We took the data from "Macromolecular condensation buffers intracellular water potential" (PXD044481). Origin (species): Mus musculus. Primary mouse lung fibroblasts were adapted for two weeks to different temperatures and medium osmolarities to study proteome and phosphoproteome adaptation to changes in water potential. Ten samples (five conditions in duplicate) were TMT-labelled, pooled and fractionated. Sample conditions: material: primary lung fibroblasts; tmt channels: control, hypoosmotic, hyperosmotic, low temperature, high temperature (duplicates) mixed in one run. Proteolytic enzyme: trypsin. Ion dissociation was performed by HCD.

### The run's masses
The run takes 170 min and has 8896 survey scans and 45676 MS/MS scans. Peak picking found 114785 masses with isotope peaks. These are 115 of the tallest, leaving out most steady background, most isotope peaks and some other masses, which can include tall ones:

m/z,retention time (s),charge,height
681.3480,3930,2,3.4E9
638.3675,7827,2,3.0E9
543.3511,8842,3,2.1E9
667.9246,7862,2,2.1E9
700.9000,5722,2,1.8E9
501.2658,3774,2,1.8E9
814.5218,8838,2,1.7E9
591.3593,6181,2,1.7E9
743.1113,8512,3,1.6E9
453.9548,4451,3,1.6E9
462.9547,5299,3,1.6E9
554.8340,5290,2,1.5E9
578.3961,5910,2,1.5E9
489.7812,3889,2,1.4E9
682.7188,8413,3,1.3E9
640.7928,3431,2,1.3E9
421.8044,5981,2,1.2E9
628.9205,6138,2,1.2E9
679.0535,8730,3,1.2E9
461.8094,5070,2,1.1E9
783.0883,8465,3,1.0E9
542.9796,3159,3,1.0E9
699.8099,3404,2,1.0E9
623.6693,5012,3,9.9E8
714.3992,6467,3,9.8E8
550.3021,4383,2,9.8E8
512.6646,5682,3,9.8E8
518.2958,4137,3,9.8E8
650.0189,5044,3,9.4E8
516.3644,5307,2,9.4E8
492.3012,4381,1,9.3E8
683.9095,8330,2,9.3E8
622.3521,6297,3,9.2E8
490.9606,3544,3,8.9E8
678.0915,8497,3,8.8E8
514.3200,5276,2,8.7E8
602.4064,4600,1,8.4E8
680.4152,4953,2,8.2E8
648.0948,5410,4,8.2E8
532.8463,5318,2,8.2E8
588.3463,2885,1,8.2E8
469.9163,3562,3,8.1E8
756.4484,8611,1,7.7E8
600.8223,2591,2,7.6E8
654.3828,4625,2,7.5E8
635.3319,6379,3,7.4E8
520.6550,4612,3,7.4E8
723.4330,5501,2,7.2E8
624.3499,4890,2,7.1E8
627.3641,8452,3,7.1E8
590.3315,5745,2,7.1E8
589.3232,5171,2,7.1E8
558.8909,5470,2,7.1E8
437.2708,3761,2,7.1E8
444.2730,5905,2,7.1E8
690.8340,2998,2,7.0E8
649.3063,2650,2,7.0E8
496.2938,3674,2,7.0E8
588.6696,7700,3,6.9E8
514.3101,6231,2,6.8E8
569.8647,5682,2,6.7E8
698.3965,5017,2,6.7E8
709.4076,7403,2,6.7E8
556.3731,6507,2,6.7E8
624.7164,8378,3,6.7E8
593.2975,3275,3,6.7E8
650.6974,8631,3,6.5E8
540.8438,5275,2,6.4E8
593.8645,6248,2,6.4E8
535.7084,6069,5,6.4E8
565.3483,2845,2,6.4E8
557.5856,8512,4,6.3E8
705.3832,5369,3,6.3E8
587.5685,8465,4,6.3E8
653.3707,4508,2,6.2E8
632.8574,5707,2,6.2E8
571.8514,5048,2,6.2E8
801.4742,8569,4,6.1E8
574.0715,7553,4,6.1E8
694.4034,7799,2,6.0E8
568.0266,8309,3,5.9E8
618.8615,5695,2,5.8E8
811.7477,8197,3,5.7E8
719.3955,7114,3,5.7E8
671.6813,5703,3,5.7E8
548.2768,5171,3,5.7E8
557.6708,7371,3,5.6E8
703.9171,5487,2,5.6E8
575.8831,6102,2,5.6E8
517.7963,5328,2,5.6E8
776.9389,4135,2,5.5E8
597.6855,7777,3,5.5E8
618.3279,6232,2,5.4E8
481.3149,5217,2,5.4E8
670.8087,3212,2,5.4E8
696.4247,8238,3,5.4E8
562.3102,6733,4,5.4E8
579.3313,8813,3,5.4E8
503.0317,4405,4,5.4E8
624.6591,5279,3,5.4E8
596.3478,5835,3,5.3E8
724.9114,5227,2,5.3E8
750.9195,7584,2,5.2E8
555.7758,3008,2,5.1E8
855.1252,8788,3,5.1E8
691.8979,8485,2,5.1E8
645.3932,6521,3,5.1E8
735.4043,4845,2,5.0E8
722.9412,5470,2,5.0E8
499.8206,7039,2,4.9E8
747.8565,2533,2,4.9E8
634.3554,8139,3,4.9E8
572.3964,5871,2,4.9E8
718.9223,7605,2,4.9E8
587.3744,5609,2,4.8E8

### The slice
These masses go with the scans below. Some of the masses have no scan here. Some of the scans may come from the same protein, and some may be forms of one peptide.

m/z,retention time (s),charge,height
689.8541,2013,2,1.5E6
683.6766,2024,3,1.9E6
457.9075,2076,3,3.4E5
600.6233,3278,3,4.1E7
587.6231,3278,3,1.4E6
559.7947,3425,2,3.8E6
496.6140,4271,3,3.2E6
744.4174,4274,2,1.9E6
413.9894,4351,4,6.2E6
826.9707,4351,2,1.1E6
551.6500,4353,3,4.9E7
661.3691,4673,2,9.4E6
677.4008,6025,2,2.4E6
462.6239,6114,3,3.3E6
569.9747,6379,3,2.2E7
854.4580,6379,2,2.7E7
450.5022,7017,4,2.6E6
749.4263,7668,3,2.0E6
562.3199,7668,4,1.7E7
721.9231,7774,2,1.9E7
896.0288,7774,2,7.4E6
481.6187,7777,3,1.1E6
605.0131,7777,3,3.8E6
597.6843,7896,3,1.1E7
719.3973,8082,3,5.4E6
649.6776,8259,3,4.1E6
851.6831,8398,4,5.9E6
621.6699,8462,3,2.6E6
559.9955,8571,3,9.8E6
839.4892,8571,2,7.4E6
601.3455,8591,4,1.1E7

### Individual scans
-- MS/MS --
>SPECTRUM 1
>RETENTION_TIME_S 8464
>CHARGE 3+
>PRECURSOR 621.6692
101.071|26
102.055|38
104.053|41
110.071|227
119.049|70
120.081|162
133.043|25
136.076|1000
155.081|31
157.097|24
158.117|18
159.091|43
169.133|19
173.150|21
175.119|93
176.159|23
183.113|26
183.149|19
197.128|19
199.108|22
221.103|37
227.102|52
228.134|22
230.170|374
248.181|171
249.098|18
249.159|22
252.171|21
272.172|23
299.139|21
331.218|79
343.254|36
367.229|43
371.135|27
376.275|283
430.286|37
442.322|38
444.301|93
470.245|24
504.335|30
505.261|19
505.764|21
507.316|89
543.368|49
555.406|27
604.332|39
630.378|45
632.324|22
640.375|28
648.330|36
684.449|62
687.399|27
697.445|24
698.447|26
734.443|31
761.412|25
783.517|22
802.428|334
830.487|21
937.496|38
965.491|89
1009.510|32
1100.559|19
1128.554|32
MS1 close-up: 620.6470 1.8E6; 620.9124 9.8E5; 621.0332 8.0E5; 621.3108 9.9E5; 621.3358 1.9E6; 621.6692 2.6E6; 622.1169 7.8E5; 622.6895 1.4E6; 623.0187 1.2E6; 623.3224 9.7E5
Explained peaks:
136.076  immonium Y
230.170  whole tag
802.428  b5
376.275  y1
444.301  b2
507.316  y2
965.491  b6
331.218  b1
630.378  b3
159.091  immonium W
104.053  immonium M
604.332  y3-NH3
937.496  a6
1128.554  b7
734.443  y4
687.399  b4
228.134  int IN
1100.559  a7
What it could be:
- (tmt)-TLWGDYYINMK(tmt) selected as M+1 | near certain
Source protein: Elongation factor-like GTPase 1 (Efl1, Q8C0D5)

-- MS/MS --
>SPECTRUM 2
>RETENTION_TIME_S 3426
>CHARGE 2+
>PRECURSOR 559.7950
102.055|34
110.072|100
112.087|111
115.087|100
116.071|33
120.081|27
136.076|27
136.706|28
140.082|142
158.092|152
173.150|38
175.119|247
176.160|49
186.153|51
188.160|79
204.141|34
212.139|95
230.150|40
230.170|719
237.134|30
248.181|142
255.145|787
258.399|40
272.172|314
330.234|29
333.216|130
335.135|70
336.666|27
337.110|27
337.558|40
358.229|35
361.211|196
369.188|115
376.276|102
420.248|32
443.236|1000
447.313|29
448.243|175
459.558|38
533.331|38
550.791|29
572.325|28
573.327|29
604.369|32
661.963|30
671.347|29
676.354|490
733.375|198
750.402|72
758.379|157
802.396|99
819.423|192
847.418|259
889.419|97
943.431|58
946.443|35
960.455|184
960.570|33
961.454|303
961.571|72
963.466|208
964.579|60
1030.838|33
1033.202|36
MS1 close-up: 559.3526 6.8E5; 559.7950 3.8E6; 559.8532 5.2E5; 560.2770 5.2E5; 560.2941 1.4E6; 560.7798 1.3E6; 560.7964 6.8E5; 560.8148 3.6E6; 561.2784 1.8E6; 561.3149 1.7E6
Explained peaks:
443.236  y4
255.145  y2-NH3
230.170  whole tag
676.354  b4
272.172  y2
847.418  b6
175.119  y1
733.375  b5
361.211  b1
819.423  a6
448.243  b2
758.379  y7
158.092  y1-NH3
333.216  a1
369.188  y3-NH3
112.087  immonium R-NH3
533.331  a3
420.248  a2
671.347  y6
550.791  parent-H2O 2+
What it could be:
- (tmt)-MSLDGNPR | near certain
Source protein: Spermatogenesis associated, serine-rich 2-like (Spats2l, E9PVQ3)

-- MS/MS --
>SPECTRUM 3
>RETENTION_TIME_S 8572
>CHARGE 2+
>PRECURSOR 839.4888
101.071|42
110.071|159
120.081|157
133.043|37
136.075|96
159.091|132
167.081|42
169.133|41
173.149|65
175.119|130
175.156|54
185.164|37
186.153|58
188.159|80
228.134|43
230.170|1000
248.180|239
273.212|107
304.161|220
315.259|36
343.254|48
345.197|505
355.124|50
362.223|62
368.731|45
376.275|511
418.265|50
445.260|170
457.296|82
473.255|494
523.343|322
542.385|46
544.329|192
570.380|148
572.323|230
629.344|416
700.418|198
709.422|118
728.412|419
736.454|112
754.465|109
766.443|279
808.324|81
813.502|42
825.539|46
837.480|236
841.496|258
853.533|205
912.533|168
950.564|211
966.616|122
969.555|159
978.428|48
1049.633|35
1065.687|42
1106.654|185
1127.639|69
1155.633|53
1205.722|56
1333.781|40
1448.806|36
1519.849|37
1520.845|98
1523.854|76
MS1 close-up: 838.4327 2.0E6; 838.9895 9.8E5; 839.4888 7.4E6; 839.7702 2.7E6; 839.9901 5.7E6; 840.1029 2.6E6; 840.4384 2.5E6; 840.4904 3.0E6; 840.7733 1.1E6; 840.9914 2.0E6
Explained peaks:
230.170  whole tag
376.275  y1
345.197  b1
473.255  b2
728.412  b5
629.344  b4
523.343  y2
766.443  y4
841.496  b6
837.480  y5
572.323  b3
950.564  y6
700.418  a5
544.329  a3
1106.654  y8
445.260  a2
912.533  b7
969.555  b8
120.081  immonium F
159.091  immonium W
709.422  y3
1127.639  a9
1205.722  y9
1155.633  b9
228.134  int QV
813.502  a6
101.071  immonium Q
1333.781  y10
1049.633  y7
What it could be:
- (tmt)-DQVGVLAGWFK(tmt) | near certain
Source protein: Protein Smaug homolog 1 (Samd4a, Q8CBY1)

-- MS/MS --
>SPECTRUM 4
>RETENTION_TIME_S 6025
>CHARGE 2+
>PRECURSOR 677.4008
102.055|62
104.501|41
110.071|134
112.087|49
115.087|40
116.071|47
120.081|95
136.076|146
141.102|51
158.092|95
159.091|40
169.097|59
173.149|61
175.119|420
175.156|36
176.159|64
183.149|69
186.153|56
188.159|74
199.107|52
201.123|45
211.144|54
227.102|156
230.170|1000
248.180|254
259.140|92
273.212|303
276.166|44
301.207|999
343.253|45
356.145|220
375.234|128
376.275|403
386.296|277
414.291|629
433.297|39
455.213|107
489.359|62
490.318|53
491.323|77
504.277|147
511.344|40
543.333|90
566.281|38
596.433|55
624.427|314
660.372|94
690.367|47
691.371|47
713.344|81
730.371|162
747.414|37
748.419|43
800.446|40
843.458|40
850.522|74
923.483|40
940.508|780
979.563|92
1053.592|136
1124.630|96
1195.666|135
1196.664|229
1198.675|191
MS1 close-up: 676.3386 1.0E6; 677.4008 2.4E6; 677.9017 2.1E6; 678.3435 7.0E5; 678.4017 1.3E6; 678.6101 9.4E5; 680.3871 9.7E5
Explained peaks:
230.170  whole tag
301.207  b1
940.508  y8
414.291  b2
175.119  y1
624.427  b4
273.212  a1
386.296  a2
356.145  int PEE
730.371  y6
227.102  int PE
504.277  y4
1053.592  y9
375.234  y3
455.213  int PEEV
158.092  y1-NH3
259.140  y2-NH3
979.563  b7
713.344  y6-NH3
850.522  b6
183.149  int IP-CO
102.055  immonium E
596.433  a4
211.144  int IP
199.107  int PE-CO
112.087  immonium R-NH3
201.123  int VT
276.166  y2
843.458  y7
511.344  b3
923.483  y8-NH3
566.281  int PLPEE
What it could be:
- (tmt)-AIPLPEEVTR | near certain
Source protein: Elongation factor-like GTPase 1 (Efl1, Q8C0D5)

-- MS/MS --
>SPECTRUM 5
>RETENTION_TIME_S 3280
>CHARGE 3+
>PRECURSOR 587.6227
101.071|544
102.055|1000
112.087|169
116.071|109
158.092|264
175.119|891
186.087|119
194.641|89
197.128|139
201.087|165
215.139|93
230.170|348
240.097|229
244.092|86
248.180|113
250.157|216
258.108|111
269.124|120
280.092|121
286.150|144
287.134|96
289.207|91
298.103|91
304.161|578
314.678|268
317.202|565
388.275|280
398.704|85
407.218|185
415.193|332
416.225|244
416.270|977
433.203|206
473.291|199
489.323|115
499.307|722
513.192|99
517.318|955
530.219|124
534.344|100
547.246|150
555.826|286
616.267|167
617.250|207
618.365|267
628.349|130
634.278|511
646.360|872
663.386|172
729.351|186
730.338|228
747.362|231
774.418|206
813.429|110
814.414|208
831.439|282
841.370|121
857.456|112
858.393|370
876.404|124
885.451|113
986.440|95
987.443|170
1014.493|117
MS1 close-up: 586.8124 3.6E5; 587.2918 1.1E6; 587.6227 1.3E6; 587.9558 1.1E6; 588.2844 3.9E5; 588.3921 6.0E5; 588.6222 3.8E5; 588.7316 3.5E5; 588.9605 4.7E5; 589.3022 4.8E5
Explained peaks: none made
What it could be: unassigned

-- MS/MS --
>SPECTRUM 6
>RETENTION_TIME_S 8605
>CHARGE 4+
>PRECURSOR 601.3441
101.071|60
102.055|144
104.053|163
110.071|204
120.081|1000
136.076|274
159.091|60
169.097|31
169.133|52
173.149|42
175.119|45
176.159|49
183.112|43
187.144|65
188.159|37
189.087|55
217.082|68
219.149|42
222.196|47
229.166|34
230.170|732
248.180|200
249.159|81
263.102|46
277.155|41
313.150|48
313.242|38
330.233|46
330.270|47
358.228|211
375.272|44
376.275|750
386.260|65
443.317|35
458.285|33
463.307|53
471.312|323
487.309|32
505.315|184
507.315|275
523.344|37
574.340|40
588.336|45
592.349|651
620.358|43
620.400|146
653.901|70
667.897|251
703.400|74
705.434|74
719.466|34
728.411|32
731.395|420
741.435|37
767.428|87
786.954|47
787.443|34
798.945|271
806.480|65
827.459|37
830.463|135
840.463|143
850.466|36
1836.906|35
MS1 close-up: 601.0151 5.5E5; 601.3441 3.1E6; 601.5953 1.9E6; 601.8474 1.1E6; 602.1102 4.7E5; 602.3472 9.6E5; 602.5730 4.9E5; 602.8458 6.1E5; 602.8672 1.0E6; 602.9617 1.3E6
Explained peaks:
120.081  immonium F
376.275  y1
230.170  whole tag
592.349  y3
731.395  b4
471.312  b2
798.945  b9 2+
667.897  b7 2+
358.228  b1
505.315  y2
104.053  immonium M
102.055  immonium E
840.463  b10-H2O 2+
830.463  b5
767.428  int FK(tmt)FD
705.434  y4
703.400  a4
217.082  int DT
806.480  y5
101.071  immonium Q
189.087  int DT-CO
786.954  y9 2+
263.102  int FD
330.233  a1
620.358  int K(tmt)FD
574.340  y3-H2O
741.435  b8 2+
443.317  a2
487.309  y2-H2O
What it could be:
- (tmt)-QLMEVFK(tmt)FDTISEK(tmt) | near certain
Source protein: Antithrombin-III (Serpinc1, P32261)

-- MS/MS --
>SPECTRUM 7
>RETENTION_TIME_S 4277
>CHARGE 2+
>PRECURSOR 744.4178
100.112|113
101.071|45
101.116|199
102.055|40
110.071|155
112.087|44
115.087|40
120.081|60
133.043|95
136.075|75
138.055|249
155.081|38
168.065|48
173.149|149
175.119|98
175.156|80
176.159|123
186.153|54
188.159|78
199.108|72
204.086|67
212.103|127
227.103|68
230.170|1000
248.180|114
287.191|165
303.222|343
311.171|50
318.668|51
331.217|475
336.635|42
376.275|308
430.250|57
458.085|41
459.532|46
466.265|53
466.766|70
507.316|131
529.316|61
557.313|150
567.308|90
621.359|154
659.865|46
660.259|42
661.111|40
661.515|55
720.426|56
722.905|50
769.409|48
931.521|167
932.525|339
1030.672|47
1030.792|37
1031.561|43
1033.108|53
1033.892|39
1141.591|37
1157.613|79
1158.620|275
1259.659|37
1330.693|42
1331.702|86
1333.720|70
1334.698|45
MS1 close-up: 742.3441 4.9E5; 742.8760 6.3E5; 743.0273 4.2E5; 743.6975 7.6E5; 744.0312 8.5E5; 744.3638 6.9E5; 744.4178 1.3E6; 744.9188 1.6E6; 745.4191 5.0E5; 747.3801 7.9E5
Explained peaks:
230.170  whole tag
331.217  b1
303.222  a1
376.275  y1
931.521  y6
621.359  y3
557.313  b3
507.316  y2
1157.613  y8
529.316  a3
720.426  y4
466.265  y6 2+
311.171  int PNV
102.055  immonium E
What it could be:
- (tmt)-TPEPNVNMK(tmt) | near certain
Source protein: Elongator complex protein 4 (Elp4, Q9ER73)

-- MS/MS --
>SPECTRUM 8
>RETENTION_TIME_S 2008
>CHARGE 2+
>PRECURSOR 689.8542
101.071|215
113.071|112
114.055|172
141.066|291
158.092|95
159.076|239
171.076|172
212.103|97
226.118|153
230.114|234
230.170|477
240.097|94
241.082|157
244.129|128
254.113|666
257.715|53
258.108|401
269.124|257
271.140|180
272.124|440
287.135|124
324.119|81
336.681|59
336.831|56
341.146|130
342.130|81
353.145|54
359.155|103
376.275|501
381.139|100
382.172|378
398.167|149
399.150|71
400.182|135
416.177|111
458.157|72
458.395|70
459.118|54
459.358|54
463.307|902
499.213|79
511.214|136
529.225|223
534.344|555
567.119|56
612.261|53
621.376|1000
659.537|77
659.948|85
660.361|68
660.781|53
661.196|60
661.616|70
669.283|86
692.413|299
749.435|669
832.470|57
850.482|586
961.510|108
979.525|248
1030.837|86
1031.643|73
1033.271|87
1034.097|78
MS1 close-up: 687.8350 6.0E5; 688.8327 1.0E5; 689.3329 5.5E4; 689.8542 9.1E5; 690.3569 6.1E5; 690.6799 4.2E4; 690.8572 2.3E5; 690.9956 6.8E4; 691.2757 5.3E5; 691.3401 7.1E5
Explained peaks:
621.376  y4
463.307  y2
749.435  y6
254.113  b3-H2O
850.482  y7
534.344  y3
376.275  y1
230.170  whole tag
272.124  b3
258.108  int QE
382.172  b4-H2O
692.413  y5
141.066  int GT-H2O
269.124  int GTQ-H2O
979.525  y8
159.076  int GT
230.114  int TQ
529.225  b5
101.071  immonium Q
171.076  b2
114.055  b1
511.214  b5-H2O
400.182  b4
341.146  int TQE-H2O
244.129  a3
287.135  int GTQ
416.177  int GTQE
961.510  y8-H2O
359.155  int TQE
212.103  int TQ-H2O
240.097  int QE-H2O
669.283  b7-H2O
832.470  y7-H2O
612.261  b6-H2O
What it could be:
- (ac)-AGTQETGASASK(tmt) | near certain
Source protein: Spermatogenesis associated, serine-rich 2-like (Spats2l, E9PVQ3)

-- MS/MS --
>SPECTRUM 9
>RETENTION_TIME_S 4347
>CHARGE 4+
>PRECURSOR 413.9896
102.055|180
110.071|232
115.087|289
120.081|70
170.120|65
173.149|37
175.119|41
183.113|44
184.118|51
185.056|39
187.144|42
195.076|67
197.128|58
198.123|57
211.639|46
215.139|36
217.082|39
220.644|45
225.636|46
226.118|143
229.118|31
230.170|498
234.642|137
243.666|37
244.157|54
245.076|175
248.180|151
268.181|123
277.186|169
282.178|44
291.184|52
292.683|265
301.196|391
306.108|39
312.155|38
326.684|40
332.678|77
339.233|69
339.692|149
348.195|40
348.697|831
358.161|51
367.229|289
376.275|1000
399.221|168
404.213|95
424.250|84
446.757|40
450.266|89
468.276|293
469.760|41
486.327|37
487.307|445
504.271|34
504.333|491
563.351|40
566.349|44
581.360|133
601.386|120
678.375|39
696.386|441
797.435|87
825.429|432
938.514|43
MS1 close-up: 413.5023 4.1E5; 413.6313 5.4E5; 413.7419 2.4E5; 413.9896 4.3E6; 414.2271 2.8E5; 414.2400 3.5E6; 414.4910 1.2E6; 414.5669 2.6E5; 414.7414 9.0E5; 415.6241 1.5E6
Explained peaks:
376.275  y1
348.697  b4 2+
230.170  whole tag
504.333  y2
487.307  y2-NH3
696.386  b4
825.429  b5
301.196  y3 2+
468.276  b2
367.229  b1
292.683  y3-NH3 2+
110.071  immonium H
102.055  immonium E
245.076  int DE
339.692  b4-H2O 2+
226.118  int PQ
234.642  b2 2+
581.360  b3
601.386  y3
404.213  b5-H2O 2+
450.266  b2-H2O
797.435  a5
339.233  a1
197.128  int TL-H2O
198.123  int PQ-CO
244.157  y2-NH3 2+
291.184  b3 2+
184.118  b1 2+
358.161  int LDE
225.636  b2-H2O 2+
282.178  b3-H2O 2+
938.514  b6
187.144  int TL-CO
469.760  b6 2+
563.351  b3-H2O
678.375  b4-H2O
217.082  int DE-CO
215.139  int TL
229.118  int LD
What it could be:
- (tmt)-HTLDELNPQK(tmt) | near certain
Source protein: 5'-AMP-activated protein kinase catalytic subunit alpha-1 (Prkaa1, Q5EG47)

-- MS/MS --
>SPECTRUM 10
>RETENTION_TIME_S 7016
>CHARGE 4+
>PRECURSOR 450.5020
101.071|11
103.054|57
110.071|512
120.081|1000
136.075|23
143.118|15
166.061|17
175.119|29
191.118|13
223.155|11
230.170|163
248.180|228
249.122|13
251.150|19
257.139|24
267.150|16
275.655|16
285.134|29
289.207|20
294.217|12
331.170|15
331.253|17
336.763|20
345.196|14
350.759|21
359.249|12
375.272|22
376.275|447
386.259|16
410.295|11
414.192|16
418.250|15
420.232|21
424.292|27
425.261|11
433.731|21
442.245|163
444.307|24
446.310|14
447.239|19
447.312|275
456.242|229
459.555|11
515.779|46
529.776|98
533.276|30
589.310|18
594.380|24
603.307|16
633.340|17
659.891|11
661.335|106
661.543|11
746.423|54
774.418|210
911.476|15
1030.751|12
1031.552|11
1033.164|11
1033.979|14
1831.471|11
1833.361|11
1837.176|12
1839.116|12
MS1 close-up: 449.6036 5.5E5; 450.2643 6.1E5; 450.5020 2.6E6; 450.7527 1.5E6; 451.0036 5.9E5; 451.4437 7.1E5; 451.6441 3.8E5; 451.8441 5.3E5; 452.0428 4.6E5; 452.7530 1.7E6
Explained peaks:
120.081  immonium F
110.071  immonium H
376.275  y1
447.312  y2
456.242  b6 2+
774.418  b5
230.170  whole tag
661.335  b4
529.776  b7 2+
746.423  a5
533.276  b3
285.134  int HF
594.380  y3
257.139  int HF-CO
251.150  int IH
447.239  b6-H2O 2+
633.340  a4
603.307  b8 2+
418.250  b2
911.476  b6
359.249  y1-NH3
223.155  int IH-CO
101.071  immonium Q
What it could be:
- (tmt)-TSDQIHFFFAK(tmt) | near certain
Source protein: Antithrombin-III (Serpinc1, P32261)

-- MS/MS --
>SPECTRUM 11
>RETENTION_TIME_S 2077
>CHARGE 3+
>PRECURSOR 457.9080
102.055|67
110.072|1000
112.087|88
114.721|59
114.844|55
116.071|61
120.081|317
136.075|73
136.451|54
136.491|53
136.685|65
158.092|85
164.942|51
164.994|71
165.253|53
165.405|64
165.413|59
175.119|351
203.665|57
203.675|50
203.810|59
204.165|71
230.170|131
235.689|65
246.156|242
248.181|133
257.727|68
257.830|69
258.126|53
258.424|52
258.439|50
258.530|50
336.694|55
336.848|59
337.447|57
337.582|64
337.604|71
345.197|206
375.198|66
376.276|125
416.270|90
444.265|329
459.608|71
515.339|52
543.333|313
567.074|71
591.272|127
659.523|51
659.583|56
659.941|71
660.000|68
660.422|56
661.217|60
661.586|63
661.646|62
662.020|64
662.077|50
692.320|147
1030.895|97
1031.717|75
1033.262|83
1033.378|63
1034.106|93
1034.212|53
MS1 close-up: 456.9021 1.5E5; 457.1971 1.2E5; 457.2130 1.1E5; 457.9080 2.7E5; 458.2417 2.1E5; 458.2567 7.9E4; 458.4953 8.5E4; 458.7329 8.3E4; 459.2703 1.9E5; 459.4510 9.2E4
Explained peaks:
110.072  immonium H
175.119  y1
444.265  b2
543.333  b3
246.156  y2
345.197  b1
692.320  y6
230.170  whole tag
591.272  y5
416.270  a2
112.087  immonium R-NH3
158.092  y1-NH3
102.055  immonium E
375.198  y3
515.339  a3
What it could be:
- (tmt)-DVVHTSEEAR | near certain
Source protein: Exportin-T (Xpot, A0A1W2P7Q6)

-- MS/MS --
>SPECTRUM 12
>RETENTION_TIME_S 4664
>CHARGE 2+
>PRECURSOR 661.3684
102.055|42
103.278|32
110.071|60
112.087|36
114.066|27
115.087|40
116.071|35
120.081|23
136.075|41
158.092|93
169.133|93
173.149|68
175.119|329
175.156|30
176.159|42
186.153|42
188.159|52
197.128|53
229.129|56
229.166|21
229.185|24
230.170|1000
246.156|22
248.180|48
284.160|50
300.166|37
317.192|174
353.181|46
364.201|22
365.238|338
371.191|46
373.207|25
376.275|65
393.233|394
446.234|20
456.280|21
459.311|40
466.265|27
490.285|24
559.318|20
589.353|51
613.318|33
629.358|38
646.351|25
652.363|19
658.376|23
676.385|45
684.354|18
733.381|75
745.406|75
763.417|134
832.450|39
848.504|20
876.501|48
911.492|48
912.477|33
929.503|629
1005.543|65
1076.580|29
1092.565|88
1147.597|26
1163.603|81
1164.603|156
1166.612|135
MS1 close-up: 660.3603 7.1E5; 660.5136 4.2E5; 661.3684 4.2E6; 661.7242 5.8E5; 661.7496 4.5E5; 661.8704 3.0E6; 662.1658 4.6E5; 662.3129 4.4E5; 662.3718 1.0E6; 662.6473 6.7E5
Explained peaks:
230.170  whole tag
929.503  y9
393.233  b1
365.238  a1
175.119  y1
317.192  y3
763.417  b5
158.092  y1-NH3
169.133  int PV-CO
733.381  y7
745.406  b5-H2O
1005.543  b7
229.129  y2-NH3
197.128  int PV
589.353  b3
284.160  int PVS
876.501  b6
911.492  y9-H2O
371.191  int PVSS
676.385  b4
102.055  immonium E
136.075  immonium Y
832.450  y8
300.166  y3-NH3
112.087  immonium R-NH3
613.318  int PVSSIE
912.477  y9-NH3
1076.580  b8
646.351  y6
490.285  b2
658.376  b4-H2O
246.156  y2
559.318  y5
848.504  a6
446.234  y4
652.363  parent-H2O 2+
What it could be:
- (tmt)-YPVSSIEAAR | near certain
Source protein: Lamina-associated polypeptide 2, isoforms alpha/zeta (Tmpo, Q61033)

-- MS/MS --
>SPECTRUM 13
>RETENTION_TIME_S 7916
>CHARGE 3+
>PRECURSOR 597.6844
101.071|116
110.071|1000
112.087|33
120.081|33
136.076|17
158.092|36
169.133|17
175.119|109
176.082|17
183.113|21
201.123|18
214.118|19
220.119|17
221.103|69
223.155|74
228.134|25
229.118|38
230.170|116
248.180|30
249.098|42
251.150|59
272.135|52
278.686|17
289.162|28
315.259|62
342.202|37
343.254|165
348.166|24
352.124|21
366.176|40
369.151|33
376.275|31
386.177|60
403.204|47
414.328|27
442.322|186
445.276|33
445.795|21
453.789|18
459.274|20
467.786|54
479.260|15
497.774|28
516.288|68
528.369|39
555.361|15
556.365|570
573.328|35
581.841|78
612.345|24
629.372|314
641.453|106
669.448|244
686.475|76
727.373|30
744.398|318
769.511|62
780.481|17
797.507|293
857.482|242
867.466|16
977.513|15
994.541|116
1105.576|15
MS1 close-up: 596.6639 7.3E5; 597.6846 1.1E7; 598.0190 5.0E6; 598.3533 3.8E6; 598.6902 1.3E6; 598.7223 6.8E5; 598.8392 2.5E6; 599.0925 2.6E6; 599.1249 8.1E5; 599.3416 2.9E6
Explained peaks:
110.071  immonium H
556.365  b3
744.398  y6
629.372  y5
797.507  b5
669.448  b4
857.482  y7
442.322  b2
343.254  b1
994.541  y8
101.071  immonium Q
230.170  whole tag
175.119  y1
641.453  a4
581.841  b8 2+
223.155  int HL-CO
516.288  y4
769.511  a5
315.259  a1
386.177  y3-NH3
251.150  int HL
467.786  b6 2+
272.135  y2-NH3
403.204  y3
366.176  int HLD
528.369  a3
229.118  int LD
342.202  int LDL
158.092  y1-NH3
573.328  b8-NH3 2+
112.087  immonium R-NH3
727.373  y6-NH3
289.162  y2
497.774  y8 2+
414.328  a2
228.134  int NL
612.345  y5-NH3
459.274  b6-NH3 2+
214.118  int VN
201.123  int LD-CO
780.481  b5-NH3
977.513  y8-NH3
1105.576  y9-NH3
479.260  int HLDL
What it could be:
- (tmt)-LVNLQHLDLLNNR | near certain
Source protein: Leucine-rich repeat-containing protein 59 (Lrrc59, Q922Q8)

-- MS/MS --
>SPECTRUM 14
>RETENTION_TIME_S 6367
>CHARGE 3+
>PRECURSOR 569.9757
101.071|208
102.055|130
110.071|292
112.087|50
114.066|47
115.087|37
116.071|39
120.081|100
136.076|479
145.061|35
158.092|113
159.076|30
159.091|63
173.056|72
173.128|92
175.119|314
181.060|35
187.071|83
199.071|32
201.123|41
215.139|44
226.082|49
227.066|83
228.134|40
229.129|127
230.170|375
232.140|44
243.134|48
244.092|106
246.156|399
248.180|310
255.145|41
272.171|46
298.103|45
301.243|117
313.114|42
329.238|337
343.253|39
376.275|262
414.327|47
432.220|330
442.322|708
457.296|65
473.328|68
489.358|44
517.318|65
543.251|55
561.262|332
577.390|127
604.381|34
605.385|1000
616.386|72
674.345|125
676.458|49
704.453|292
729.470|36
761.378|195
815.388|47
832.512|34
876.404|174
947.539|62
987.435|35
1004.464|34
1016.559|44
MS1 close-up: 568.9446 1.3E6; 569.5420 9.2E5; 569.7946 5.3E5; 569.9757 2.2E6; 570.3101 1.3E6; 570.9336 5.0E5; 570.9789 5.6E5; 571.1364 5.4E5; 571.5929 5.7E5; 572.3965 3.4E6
Explained peaks:
605.385  b3
442.322  b2
136.076  immonium Y
246.156  y2
230.170  whole tag
329.238  b1
561.262  y5
432.220  y4
175.119  y1
704.453  b4
101.071  immonium Q
761.378  y7
876.404  y8
102.055  immonium E
577.390  a3
229.129  y2-NH3
674.345  y6
301.243  a1
158.092  y1-NH3
244.092  int QD
173.128  int SL-CO
187.071  int EG
947.539  b6
543.251  y5-H2O
112.087  immonium R-NH3
676.458  a4
243.134  int LE
414.327  a2
1016.559  b7-H2O
215.139  int LE-CO
201.123  int SL
228.134  int VQ
987.435  y9-NH3
832.512  b5
1004.464  y9
159.076  int EG-CO
What it could be:
- (tmt)-VLYVQDSLEGEAR | near certain
Source protein: Prolyl endopeptidase (Prep, Q9QUR6)

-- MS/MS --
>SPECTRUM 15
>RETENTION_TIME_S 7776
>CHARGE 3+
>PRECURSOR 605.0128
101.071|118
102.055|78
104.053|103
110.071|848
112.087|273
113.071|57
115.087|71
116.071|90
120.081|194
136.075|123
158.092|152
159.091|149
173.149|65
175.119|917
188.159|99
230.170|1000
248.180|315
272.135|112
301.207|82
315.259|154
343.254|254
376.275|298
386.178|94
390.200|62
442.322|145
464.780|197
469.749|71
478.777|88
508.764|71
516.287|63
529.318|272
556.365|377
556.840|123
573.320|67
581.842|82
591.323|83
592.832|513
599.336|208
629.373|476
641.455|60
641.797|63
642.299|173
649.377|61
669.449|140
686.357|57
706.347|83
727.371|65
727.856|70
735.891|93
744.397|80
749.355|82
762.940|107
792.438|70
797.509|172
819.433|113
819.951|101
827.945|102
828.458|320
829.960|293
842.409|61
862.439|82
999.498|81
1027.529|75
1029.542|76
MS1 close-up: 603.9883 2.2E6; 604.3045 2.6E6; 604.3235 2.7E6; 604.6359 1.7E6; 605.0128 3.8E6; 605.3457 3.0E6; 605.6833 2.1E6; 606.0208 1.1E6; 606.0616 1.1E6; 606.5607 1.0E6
Explained peaks: none made
What it could be: no reliable match

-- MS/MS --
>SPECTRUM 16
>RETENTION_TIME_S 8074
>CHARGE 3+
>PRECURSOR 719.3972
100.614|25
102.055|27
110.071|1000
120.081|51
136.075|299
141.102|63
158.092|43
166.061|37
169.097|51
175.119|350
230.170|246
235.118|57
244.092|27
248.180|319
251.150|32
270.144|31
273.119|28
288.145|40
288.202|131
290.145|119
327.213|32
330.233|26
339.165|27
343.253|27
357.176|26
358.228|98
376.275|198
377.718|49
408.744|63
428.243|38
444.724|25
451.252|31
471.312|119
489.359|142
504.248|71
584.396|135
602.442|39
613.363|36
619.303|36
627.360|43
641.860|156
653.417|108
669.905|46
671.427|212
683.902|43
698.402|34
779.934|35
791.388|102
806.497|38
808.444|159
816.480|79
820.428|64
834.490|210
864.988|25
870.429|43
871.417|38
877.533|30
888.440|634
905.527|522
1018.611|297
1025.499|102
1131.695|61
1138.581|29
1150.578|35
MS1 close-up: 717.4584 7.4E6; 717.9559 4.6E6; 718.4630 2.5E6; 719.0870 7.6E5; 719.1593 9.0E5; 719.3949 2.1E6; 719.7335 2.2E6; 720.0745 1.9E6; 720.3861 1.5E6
Explained peaks:
110.071  immonium H
888.440  y8
905.527  b6
175.119  y1
136.075  immonium Y
1018.611  b7
230.170  whole tag
671.427  b4
834.490  b5
584.396  b3
471.312  b2
290.145  y2
653.417  b4-H2O
1025.499  y9
791.388  y7
358.228  b1
816.480  b5-H2O
504.248  y9-H2O 2+
141.102  int PA-CO
1131.695  b8
235.118  int HP
169.097  int PA
158.092  y1-NH3
870.429  y8-H2O
806.497  a5
871.417  y8-NH3
619.303  y5
251.150  int IH
270.144  int PAT
877.533  a6
1138.581  y10
273.119  y2-NH3
102.055  immonium E
330.233  a1
357.176  int PATS
444.724  y8 2+
What it could be:
- (tmt)-QLLSYALIHPATSLEDR | very likely
Source protein: Protein Smaug homolog 1 (Samd4a, Q8CBY1)

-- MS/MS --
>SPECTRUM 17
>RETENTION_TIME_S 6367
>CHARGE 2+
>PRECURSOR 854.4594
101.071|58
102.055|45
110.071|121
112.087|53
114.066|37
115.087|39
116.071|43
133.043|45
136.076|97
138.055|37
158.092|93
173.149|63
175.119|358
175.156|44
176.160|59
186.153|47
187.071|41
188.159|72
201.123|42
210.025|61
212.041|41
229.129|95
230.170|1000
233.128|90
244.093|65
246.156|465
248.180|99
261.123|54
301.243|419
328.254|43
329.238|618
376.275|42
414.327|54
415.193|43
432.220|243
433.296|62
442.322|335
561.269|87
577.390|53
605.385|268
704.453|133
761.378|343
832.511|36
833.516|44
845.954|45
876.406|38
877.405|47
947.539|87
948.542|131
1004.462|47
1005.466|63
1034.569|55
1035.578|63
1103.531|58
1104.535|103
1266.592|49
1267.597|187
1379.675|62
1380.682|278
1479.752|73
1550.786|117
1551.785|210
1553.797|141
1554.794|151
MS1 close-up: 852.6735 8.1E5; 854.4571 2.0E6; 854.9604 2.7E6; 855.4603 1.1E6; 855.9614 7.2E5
The same neutral mass as scan 14, in a different charge state and at about the same time. Recurring here: that scan's b5, b6, y1, y2, y4, y7, y8 and y9.
Explained peaks:
230.170  whole tag
329.238  b1
246.156  y2
301.243  a1
175.119  y1
761.378  y7
442.322  b2
605.385  b3
432.220  y4
704.453  b4
136.076  immonium Y
229.129  y2-NH3
158.092  y1-NH3
947.539  b6
244.093  int QD
1035.578  b7 13C
1379.675  y12
1103.531  y10
101.071  immonium Q
1034.569  b7
414.327  a2
577.390  a3
112.087  immonium R-NH3
1266.592  y11
1004.462  y9
102.055  immonium E
415.193  y4-NH3
201.123  int SL
187.071  int EG
876.406  y8
832.511  b5
What it could be:
- (tmt)-VLYVQDSLEGEAR | near certain
Source protein: Prolyl endopeptidase (Prep, Q9QUR6)

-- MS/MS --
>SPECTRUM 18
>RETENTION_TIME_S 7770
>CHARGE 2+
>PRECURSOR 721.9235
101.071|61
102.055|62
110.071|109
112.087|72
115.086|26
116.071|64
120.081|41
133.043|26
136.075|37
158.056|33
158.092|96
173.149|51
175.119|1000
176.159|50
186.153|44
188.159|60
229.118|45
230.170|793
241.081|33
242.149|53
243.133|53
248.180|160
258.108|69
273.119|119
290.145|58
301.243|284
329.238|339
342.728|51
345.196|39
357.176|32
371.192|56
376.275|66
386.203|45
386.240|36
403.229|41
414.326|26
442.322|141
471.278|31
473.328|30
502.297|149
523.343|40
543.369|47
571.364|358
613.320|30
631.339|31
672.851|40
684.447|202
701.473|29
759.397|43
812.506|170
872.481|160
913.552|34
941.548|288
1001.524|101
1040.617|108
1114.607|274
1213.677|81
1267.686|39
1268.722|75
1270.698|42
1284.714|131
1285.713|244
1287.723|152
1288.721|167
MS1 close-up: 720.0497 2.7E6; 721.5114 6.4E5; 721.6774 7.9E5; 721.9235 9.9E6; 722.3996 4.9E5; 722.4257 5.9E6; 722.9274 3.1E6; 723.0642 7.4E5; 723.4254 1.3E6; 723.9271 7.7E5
Explained peaks:
175.119  y1
230.170  whole tag
571.364  b3
329.238  b1
941.548  b6
301.243  a1
1114.607  y9
684.447  b4
812.506  b5
872.481  y7
502.297  y4
442.322  b2
273.119  y2-NH3
1040.617  b7
1001.524  y8
158.092  y1-NH3
1268.722  b9
112.087  immonium R-NH3
258.108  int QE
102.055  immonium E
101.071  immonium Q
290.145  y2
371.192  int ELQ
243.133  int LE
242.149  int LQ
543.369  a3
386.203  y3-NH3
229.118  int EV
759.397  y6
403.229  y3
913.552  a6
357.176  int QEV
631.339  y5
414.326  a2
What it could be:
- (tmt)-VLELQEVIDR | near certain
Source protein: Liprin-alpha 1 (Ppfia1, B8QI33)

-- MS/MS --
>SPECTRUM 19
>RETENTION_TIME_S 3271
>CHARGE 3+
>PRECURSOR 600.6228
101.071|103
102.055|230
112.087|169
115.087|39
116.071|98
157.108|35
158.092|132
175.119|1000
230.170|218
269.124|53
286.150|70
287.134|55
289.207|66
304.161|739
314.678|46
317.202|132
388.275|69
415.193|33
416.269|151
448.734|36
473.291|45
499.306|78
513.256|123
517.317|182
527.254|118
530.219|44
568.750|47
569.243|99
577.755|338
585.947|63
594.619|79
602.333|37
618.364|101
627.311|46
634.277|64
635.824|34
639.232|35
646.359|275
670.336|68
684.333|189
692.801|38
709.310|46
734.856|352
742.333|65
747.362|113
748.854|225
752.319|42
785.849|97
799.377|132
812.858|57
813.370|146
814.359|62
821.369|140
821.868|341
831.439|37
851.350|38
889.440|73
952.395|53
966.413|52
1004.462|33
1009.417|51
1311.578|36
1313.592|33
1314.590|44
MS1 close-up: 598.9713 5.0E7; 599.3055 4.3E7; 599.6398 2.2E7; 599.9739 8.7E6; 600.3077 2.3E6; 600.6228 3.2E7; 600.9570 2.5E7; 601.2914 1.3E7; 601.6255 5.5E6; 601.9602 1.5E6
Explained peaks:
175.119  y1
304.161  y2
577.755  y10 2+
646.359  b4
102.055  immonium E
230.170  whole tag
517.317  b3
112.087  immonium R-NH3
416.269  b2
158.092  y1-NH3
317.202  b1
747.362  y6
101.071  immonium Q
618.364  a4
569.243  y10-NH3 2+
594.619  parent-H2O 3+
499.306  b3-H2O
286.150  y2-H2O
388.275  a2
289.207  a1
742.333  y13 2+
634.277  y5
287.134  y2-NH3
952.395  y8-NH3
1009.417  y9-NH3
568.750  y10-H2O 2+
530.219  y4-NH3
692.801  y12 2+
831.439  b6
157.108  y1-H2O
415.193  y3-H2O
What it could be:
- (tmt)-SVTEQGAELSNEER, carrying a sodium ion in place of a proton (+21.982 Da) at an undetermined site | very likely
Source protein: 14-3-3 protein zeta/delta (Ywhaz, P63101)

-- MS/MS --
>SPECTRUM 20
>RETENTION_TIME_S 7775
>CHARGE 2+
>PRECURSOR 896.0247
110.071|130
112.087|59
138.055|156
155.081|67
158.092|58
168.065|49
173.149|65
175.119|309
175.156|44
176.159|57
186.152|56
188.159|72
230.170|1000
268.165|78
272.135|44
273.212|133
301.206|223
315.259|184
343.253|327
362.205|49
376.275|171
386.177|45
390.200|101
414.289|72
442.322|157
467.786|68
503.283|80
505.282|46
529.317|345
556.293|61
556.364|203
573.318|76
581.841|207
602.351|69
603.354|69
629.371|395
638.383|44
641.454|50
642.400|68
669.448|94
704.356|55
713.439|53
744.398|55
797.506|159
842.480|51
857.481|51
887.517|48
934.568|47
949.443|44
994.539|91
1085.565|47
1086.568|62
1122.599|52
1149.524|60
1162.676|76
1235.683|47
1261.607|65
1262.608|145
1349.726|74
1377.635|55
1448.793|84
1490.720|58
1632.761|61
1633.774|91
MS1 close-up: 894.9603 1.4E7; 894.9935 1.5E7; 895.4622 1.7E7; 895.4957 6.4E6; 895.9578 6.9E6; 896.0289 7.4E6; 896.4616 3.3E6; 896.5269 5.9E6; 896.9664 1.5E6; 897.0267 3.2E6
The same neutral mass as scan 13, at another charge, but 2 min earlier. Recurring here: that scan's b5, b6 2+, b8 2+, y1, y5, y6, y7 and y8.
Explained peaks:
230.170  whole tag
629.371  y5
343.253  b1
175.119  y1
581.841  b8 2+
556.364  b3
315.259  a1
797.506  b5
442.322  b2
110.071  immonium H
669.448  b4
994.539  y8
1448.793  y12
1162.676  b8
1349.726  y11
467.786  b6 2+
112.087  immonium R-NH3
158.092  y1-NH3
744.398  y6
1122.599  y9
857.481  y7
641.454  a4
887.517  parent-NH3 2+
934.568  b6
1235.683  y10
386.177  y3-NH3
272.135  y2-NH3
638.383  b9 2+
What it could be:
- (tmt)-LVNLQHLDLLNNR | near certain
Source protein: Leucine-rich repeat-containing protein 59 (Lrrc59, Q922Q8)

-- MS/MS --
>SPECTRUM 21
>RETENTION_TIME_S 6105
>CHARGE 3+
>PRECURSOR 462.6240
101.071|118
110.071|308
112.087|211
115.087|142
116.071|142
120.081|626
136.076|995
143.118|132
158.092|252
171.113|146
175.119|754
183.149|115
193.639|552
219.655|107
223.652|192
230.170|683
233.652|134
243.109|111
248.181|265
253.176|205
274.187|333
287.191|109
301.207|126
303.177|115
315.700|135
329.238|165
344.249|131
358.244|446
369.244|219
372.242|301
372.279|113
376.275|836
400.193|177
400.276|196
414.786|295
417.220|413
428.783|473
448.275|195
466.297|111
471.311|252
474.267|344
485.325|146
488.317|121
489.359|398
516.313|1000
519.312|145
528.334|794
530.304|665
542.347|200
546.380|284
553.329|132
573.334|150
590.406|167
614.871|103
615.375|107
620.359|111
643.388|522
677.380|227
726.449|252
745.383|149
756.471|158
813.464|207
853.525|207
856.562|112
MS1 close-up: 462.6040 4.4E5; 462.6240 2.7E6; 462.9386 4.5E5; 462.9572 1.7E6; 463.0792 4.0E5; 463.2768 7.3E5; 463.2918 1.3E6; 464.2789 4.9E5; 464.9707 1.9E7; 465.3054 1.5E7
Explained peaks:
516.313  b2-NH3
175.119  y1
230.170  whole tag
530.304  y4
120.081  immonium F
193.639  b1 2+
643.388  y5
428.783  b5 2+
417.220  y3
372.242  b4 2+
158.092  y1-NH3
726.449  b4-NH3
112.087  immonium R-NH3
853.525  y7
542.347  b7 2+
400.193  y3-NH3
756.471  y6
485.325  b6 2+
315.700  b3 2+
101.071  immonium Q
303.177  y2
856.562  b5
What it could be:
- (tmt)-RFPLLINQR | near certain
Source protein: UDP-GlcNAc:betaGal beta-1,3-N-acetylglucosaminyltransferase 9 (B3gnt9, Q8VI16)
Probable co-eluting peptide: (tmt)-GIAGLGDVAEVR, charge 3, m/z 462.60; its peaks: y2 274.187, b2 400.276, b3 471.311, y4 474.267, b4 528.334, y5 573.334, y7 745.383, b7 813.464

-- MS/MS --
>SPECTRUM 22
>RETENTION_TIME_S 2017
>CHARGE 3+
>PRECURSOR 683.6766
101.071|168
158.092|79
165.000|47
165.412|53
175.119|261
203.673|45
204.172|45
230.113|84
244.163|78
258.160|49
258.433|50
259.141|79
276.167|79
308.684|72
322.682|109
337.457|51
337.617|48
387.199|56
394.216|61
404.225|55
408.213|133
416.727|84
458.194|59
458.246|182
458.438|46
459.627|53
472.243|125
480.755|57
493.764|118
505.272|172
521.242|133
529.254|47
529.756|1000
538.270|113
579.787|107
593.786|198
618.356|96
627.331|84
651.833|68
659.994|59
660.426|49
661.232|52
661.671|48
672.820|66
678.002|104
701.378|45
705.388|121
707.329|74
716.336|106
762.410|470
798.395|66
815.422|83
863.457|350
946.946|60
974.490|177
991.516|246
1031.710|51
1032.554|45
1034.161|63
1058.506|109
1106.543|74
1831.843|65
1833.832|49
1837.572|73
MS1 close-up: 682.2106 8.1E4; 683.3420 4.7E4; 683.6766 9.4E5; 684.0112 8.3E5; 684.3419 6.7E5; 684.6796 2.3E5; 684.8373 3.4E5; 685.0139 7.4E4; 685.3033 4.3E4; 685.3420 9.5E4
Explained peaks:
529.756  b7 2+
762.410  y7
863.457  y8
175.119  y1
991.516  y9
593.786  b8 2+
974.490  y9-NH3
505.272  y4
101.071  immonium Q
521.242  b7-NH3 2+
408.213  b5 2+
472.243  b6 2+
705.388  y6
322.682  b3 2+
1058.506  b7
716.336  b11 2+
678.002  parent-NH3 3+
618.356  y5
230.113  int QT
627.331  b3-NH3
815.422  b5
276.167  y2
158.092  y1-NH3
259.141  y2-NH3
707.329  b11-H2O 2+
1106.543  y10
798.395  b5-NH3
672.820  b10 2+
387.199  y3-NH3
404.225  y3
258.160  b2 2+
701.378  b4
What it could be:
- (tmt)-REEGNQDQTGSLTQTR | near certain
Source protein: Rho guanine nucleotide exchange factor 17 (Arhgef17, Q80U35)

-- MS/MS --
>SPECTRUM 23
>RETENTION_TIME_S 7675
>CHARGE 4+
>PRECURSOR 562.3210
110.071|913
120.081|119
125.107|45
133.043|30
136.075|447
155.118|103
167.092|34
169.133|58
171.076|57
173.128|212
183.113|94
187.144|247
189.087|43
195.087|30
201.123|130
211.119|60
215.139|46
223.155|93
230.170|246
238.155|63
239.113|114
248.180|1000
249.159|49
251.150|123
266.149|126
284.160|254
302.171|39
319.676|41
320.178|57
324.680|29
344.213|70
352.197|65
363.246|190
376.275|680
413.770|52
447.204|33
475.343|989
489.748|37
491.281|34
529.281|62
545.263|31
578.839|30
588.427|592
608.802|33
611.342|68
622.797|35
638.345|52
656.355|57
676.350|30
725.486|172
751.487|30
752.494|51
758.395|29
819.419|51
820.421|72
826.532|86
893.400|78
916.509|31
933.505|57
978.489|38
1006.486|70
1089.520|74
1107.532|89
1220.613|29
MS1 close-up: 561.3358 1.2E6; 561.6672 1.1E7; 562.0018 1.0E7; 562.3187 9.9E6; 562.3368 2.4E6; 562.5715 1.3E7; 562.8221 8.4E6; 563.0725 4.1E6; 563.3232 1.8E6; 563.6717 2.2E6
Explained peaks:
475.343  y2
110.071  immonium H
376.275  y1
588.427  y3
284.160  int STL-H2O
187.144  int TL-CO
230.170  whole tag
363.246  y4 2+
725.486  y4
251.150  int HL
120.081  immonium F
239.113  int TH
223.155  int HL-CO
826.532  y5
352.197  int LTH
211.119  int TH-CO
171.076  int ST-H2O
413.770  y5 2+
215.139  int TL
189.087  int ST
302.171  int STL
133.043  immonium C(cam)
578.839  y8 2+
What it could be:
- (tmt)-LSTLPSDFC(cam)GLTHLVK(tmt) | very likely
Source protein: Leucine-rich repeat-containing protein 59 (Lrrc59, Q922Q8)

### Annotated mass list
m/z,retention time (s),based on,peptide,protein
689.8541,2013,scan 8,(ac)-AGTQETGASASK(tmt),Spats2l
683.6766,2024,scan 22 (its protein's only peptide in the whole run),(tmt)-REEGNQDQTGSLTQTR,Arhgef17 (rests on one peptide)
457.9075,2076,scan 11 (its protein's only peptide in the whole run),(tmt)-DVVHTSEEAR,Xpot (rests on one peptide)
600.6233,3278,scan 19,(tmt)-SVTEQGAELSNEER with a sodium ion in place of a proton (+21.982 Da) (unlocalised),Ywhaz
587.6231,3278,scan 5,not assigned,-
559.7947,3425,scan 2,(tmt)-MSLDGNPR,Spats2l
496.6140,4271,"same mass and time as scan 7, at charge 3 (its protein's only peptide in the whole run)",(tmt)-TPEPNVNMK(tmt),Elp4 (rests on one peptide)
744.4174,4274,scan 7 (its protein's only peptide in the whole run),(tmt)-TPEPNVNMK(tmt),Elp4 (rests on one peptide)
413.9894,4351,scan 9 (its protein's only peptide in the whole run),(tmt)-HTLDELNPQK(tmt),Prkaa1 (rests on one peptide)
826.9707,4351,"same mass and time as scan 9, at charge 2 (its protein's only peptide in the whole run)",(tmt)-HTLDELNPQK(tmt),Prkaa1 (rests on one peptide)
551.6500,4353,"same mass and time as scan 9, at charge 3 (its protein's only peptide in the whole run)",(tmt)-HTLDELNPQK(tmt),Prkaa1 (rests on one peptide)
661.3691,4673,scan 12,(tmt)-YPVSSIEAAR,Tmpo
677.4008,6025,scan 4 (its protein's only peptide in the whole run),(tmt)-AIPLPEEVTR,Efl1 (rests on one peptide)
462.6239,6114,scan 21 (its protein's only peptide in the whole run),(tmt)-RFPLLINQR,B3gnt9 (rests on one peptide)
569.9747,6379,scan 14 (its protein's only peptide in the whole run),(tmt)-VLYVQDSLEGEAR,Prep (rests on one peptide)
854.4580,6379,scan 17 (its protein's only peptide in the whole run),(tmt)-VLYVQDSLEGEAR,Prep (rests on one peptide)
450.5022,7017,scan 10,(tmt)-TSDQIHFFFAK(tmt),Serpinc1
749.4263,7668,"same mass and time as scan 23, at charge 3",(tmt)-LSTLPSDFC(cam)GLTHLVK(tmt),Lrrc59
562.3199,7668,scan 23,(tmt)-LSTLPSDFC(cam)GLTHLVK(tmt),Lrrc59
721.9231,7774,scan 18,(tmt)-VLELQEVIDR,Ppfia1
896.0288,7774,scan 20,(tmt)-LVNLQHLDLLNNR,Lrrc59
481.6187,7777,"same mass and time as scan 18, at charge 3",(tmt)-VLELQEVIDR,Ppfia1
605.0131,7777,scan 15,not assigned,-
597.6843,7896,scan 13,(tmt)-LVNLQHLDLLNNR,Lrrc59
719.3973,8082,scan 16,(tmt)-QLLSYALIHPATSLEDR,Samd4a
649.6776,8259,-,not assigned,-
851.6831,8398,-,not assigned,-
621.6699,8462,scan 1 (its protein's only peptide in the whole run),(tmt)-TLWGDYYINMK(tmt) selected as M+1,Efl1 (rests on one peptide)
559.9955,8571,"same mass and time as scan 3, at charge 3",(tmt)-DQVGVLAGWFK(tmt),Samd4a
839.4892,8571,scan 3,(tmt)-DQVGVLAGWFK(tmt),Samd4a
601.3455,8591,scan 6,(tmt)-QLMEVFK(tmt)FDTISEK(tmt),Serpinc1

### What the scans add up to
- Scans 1 and 4: 2 peptides of Elongation factor-like GTPase 1 (Efl1, Q8C0D5). These scans cover residues 266-276 and 755-764 of its 1127 residues.
- Scans 2 and 8: 2 peptides of Spermatogenesis associated, serine-rich 2-like (Spats2l, E9PVQ3). These scans cover residues 2-13 and 178-185 of its 578 residues.
- Scans 3 and 16: 2 peptides of Protein Smaug homolog 1 (Samd4a, Q8CBY1). These scans cover residues 5-15 and 124-140 of its 711 residues.
- Scans 6 and 10: 2 peptides of Antithrombin-III (Serpinc1, P32261). These scans cover residues 134-158 of its 465 residues.
- Scans 13, 20 and 23: 2 peptides of Leucine-rich repeat-containing protein 59 (Lrrc59, Q922Q8). These scans cover residues 51-66 and 84-96 of its 307 residues.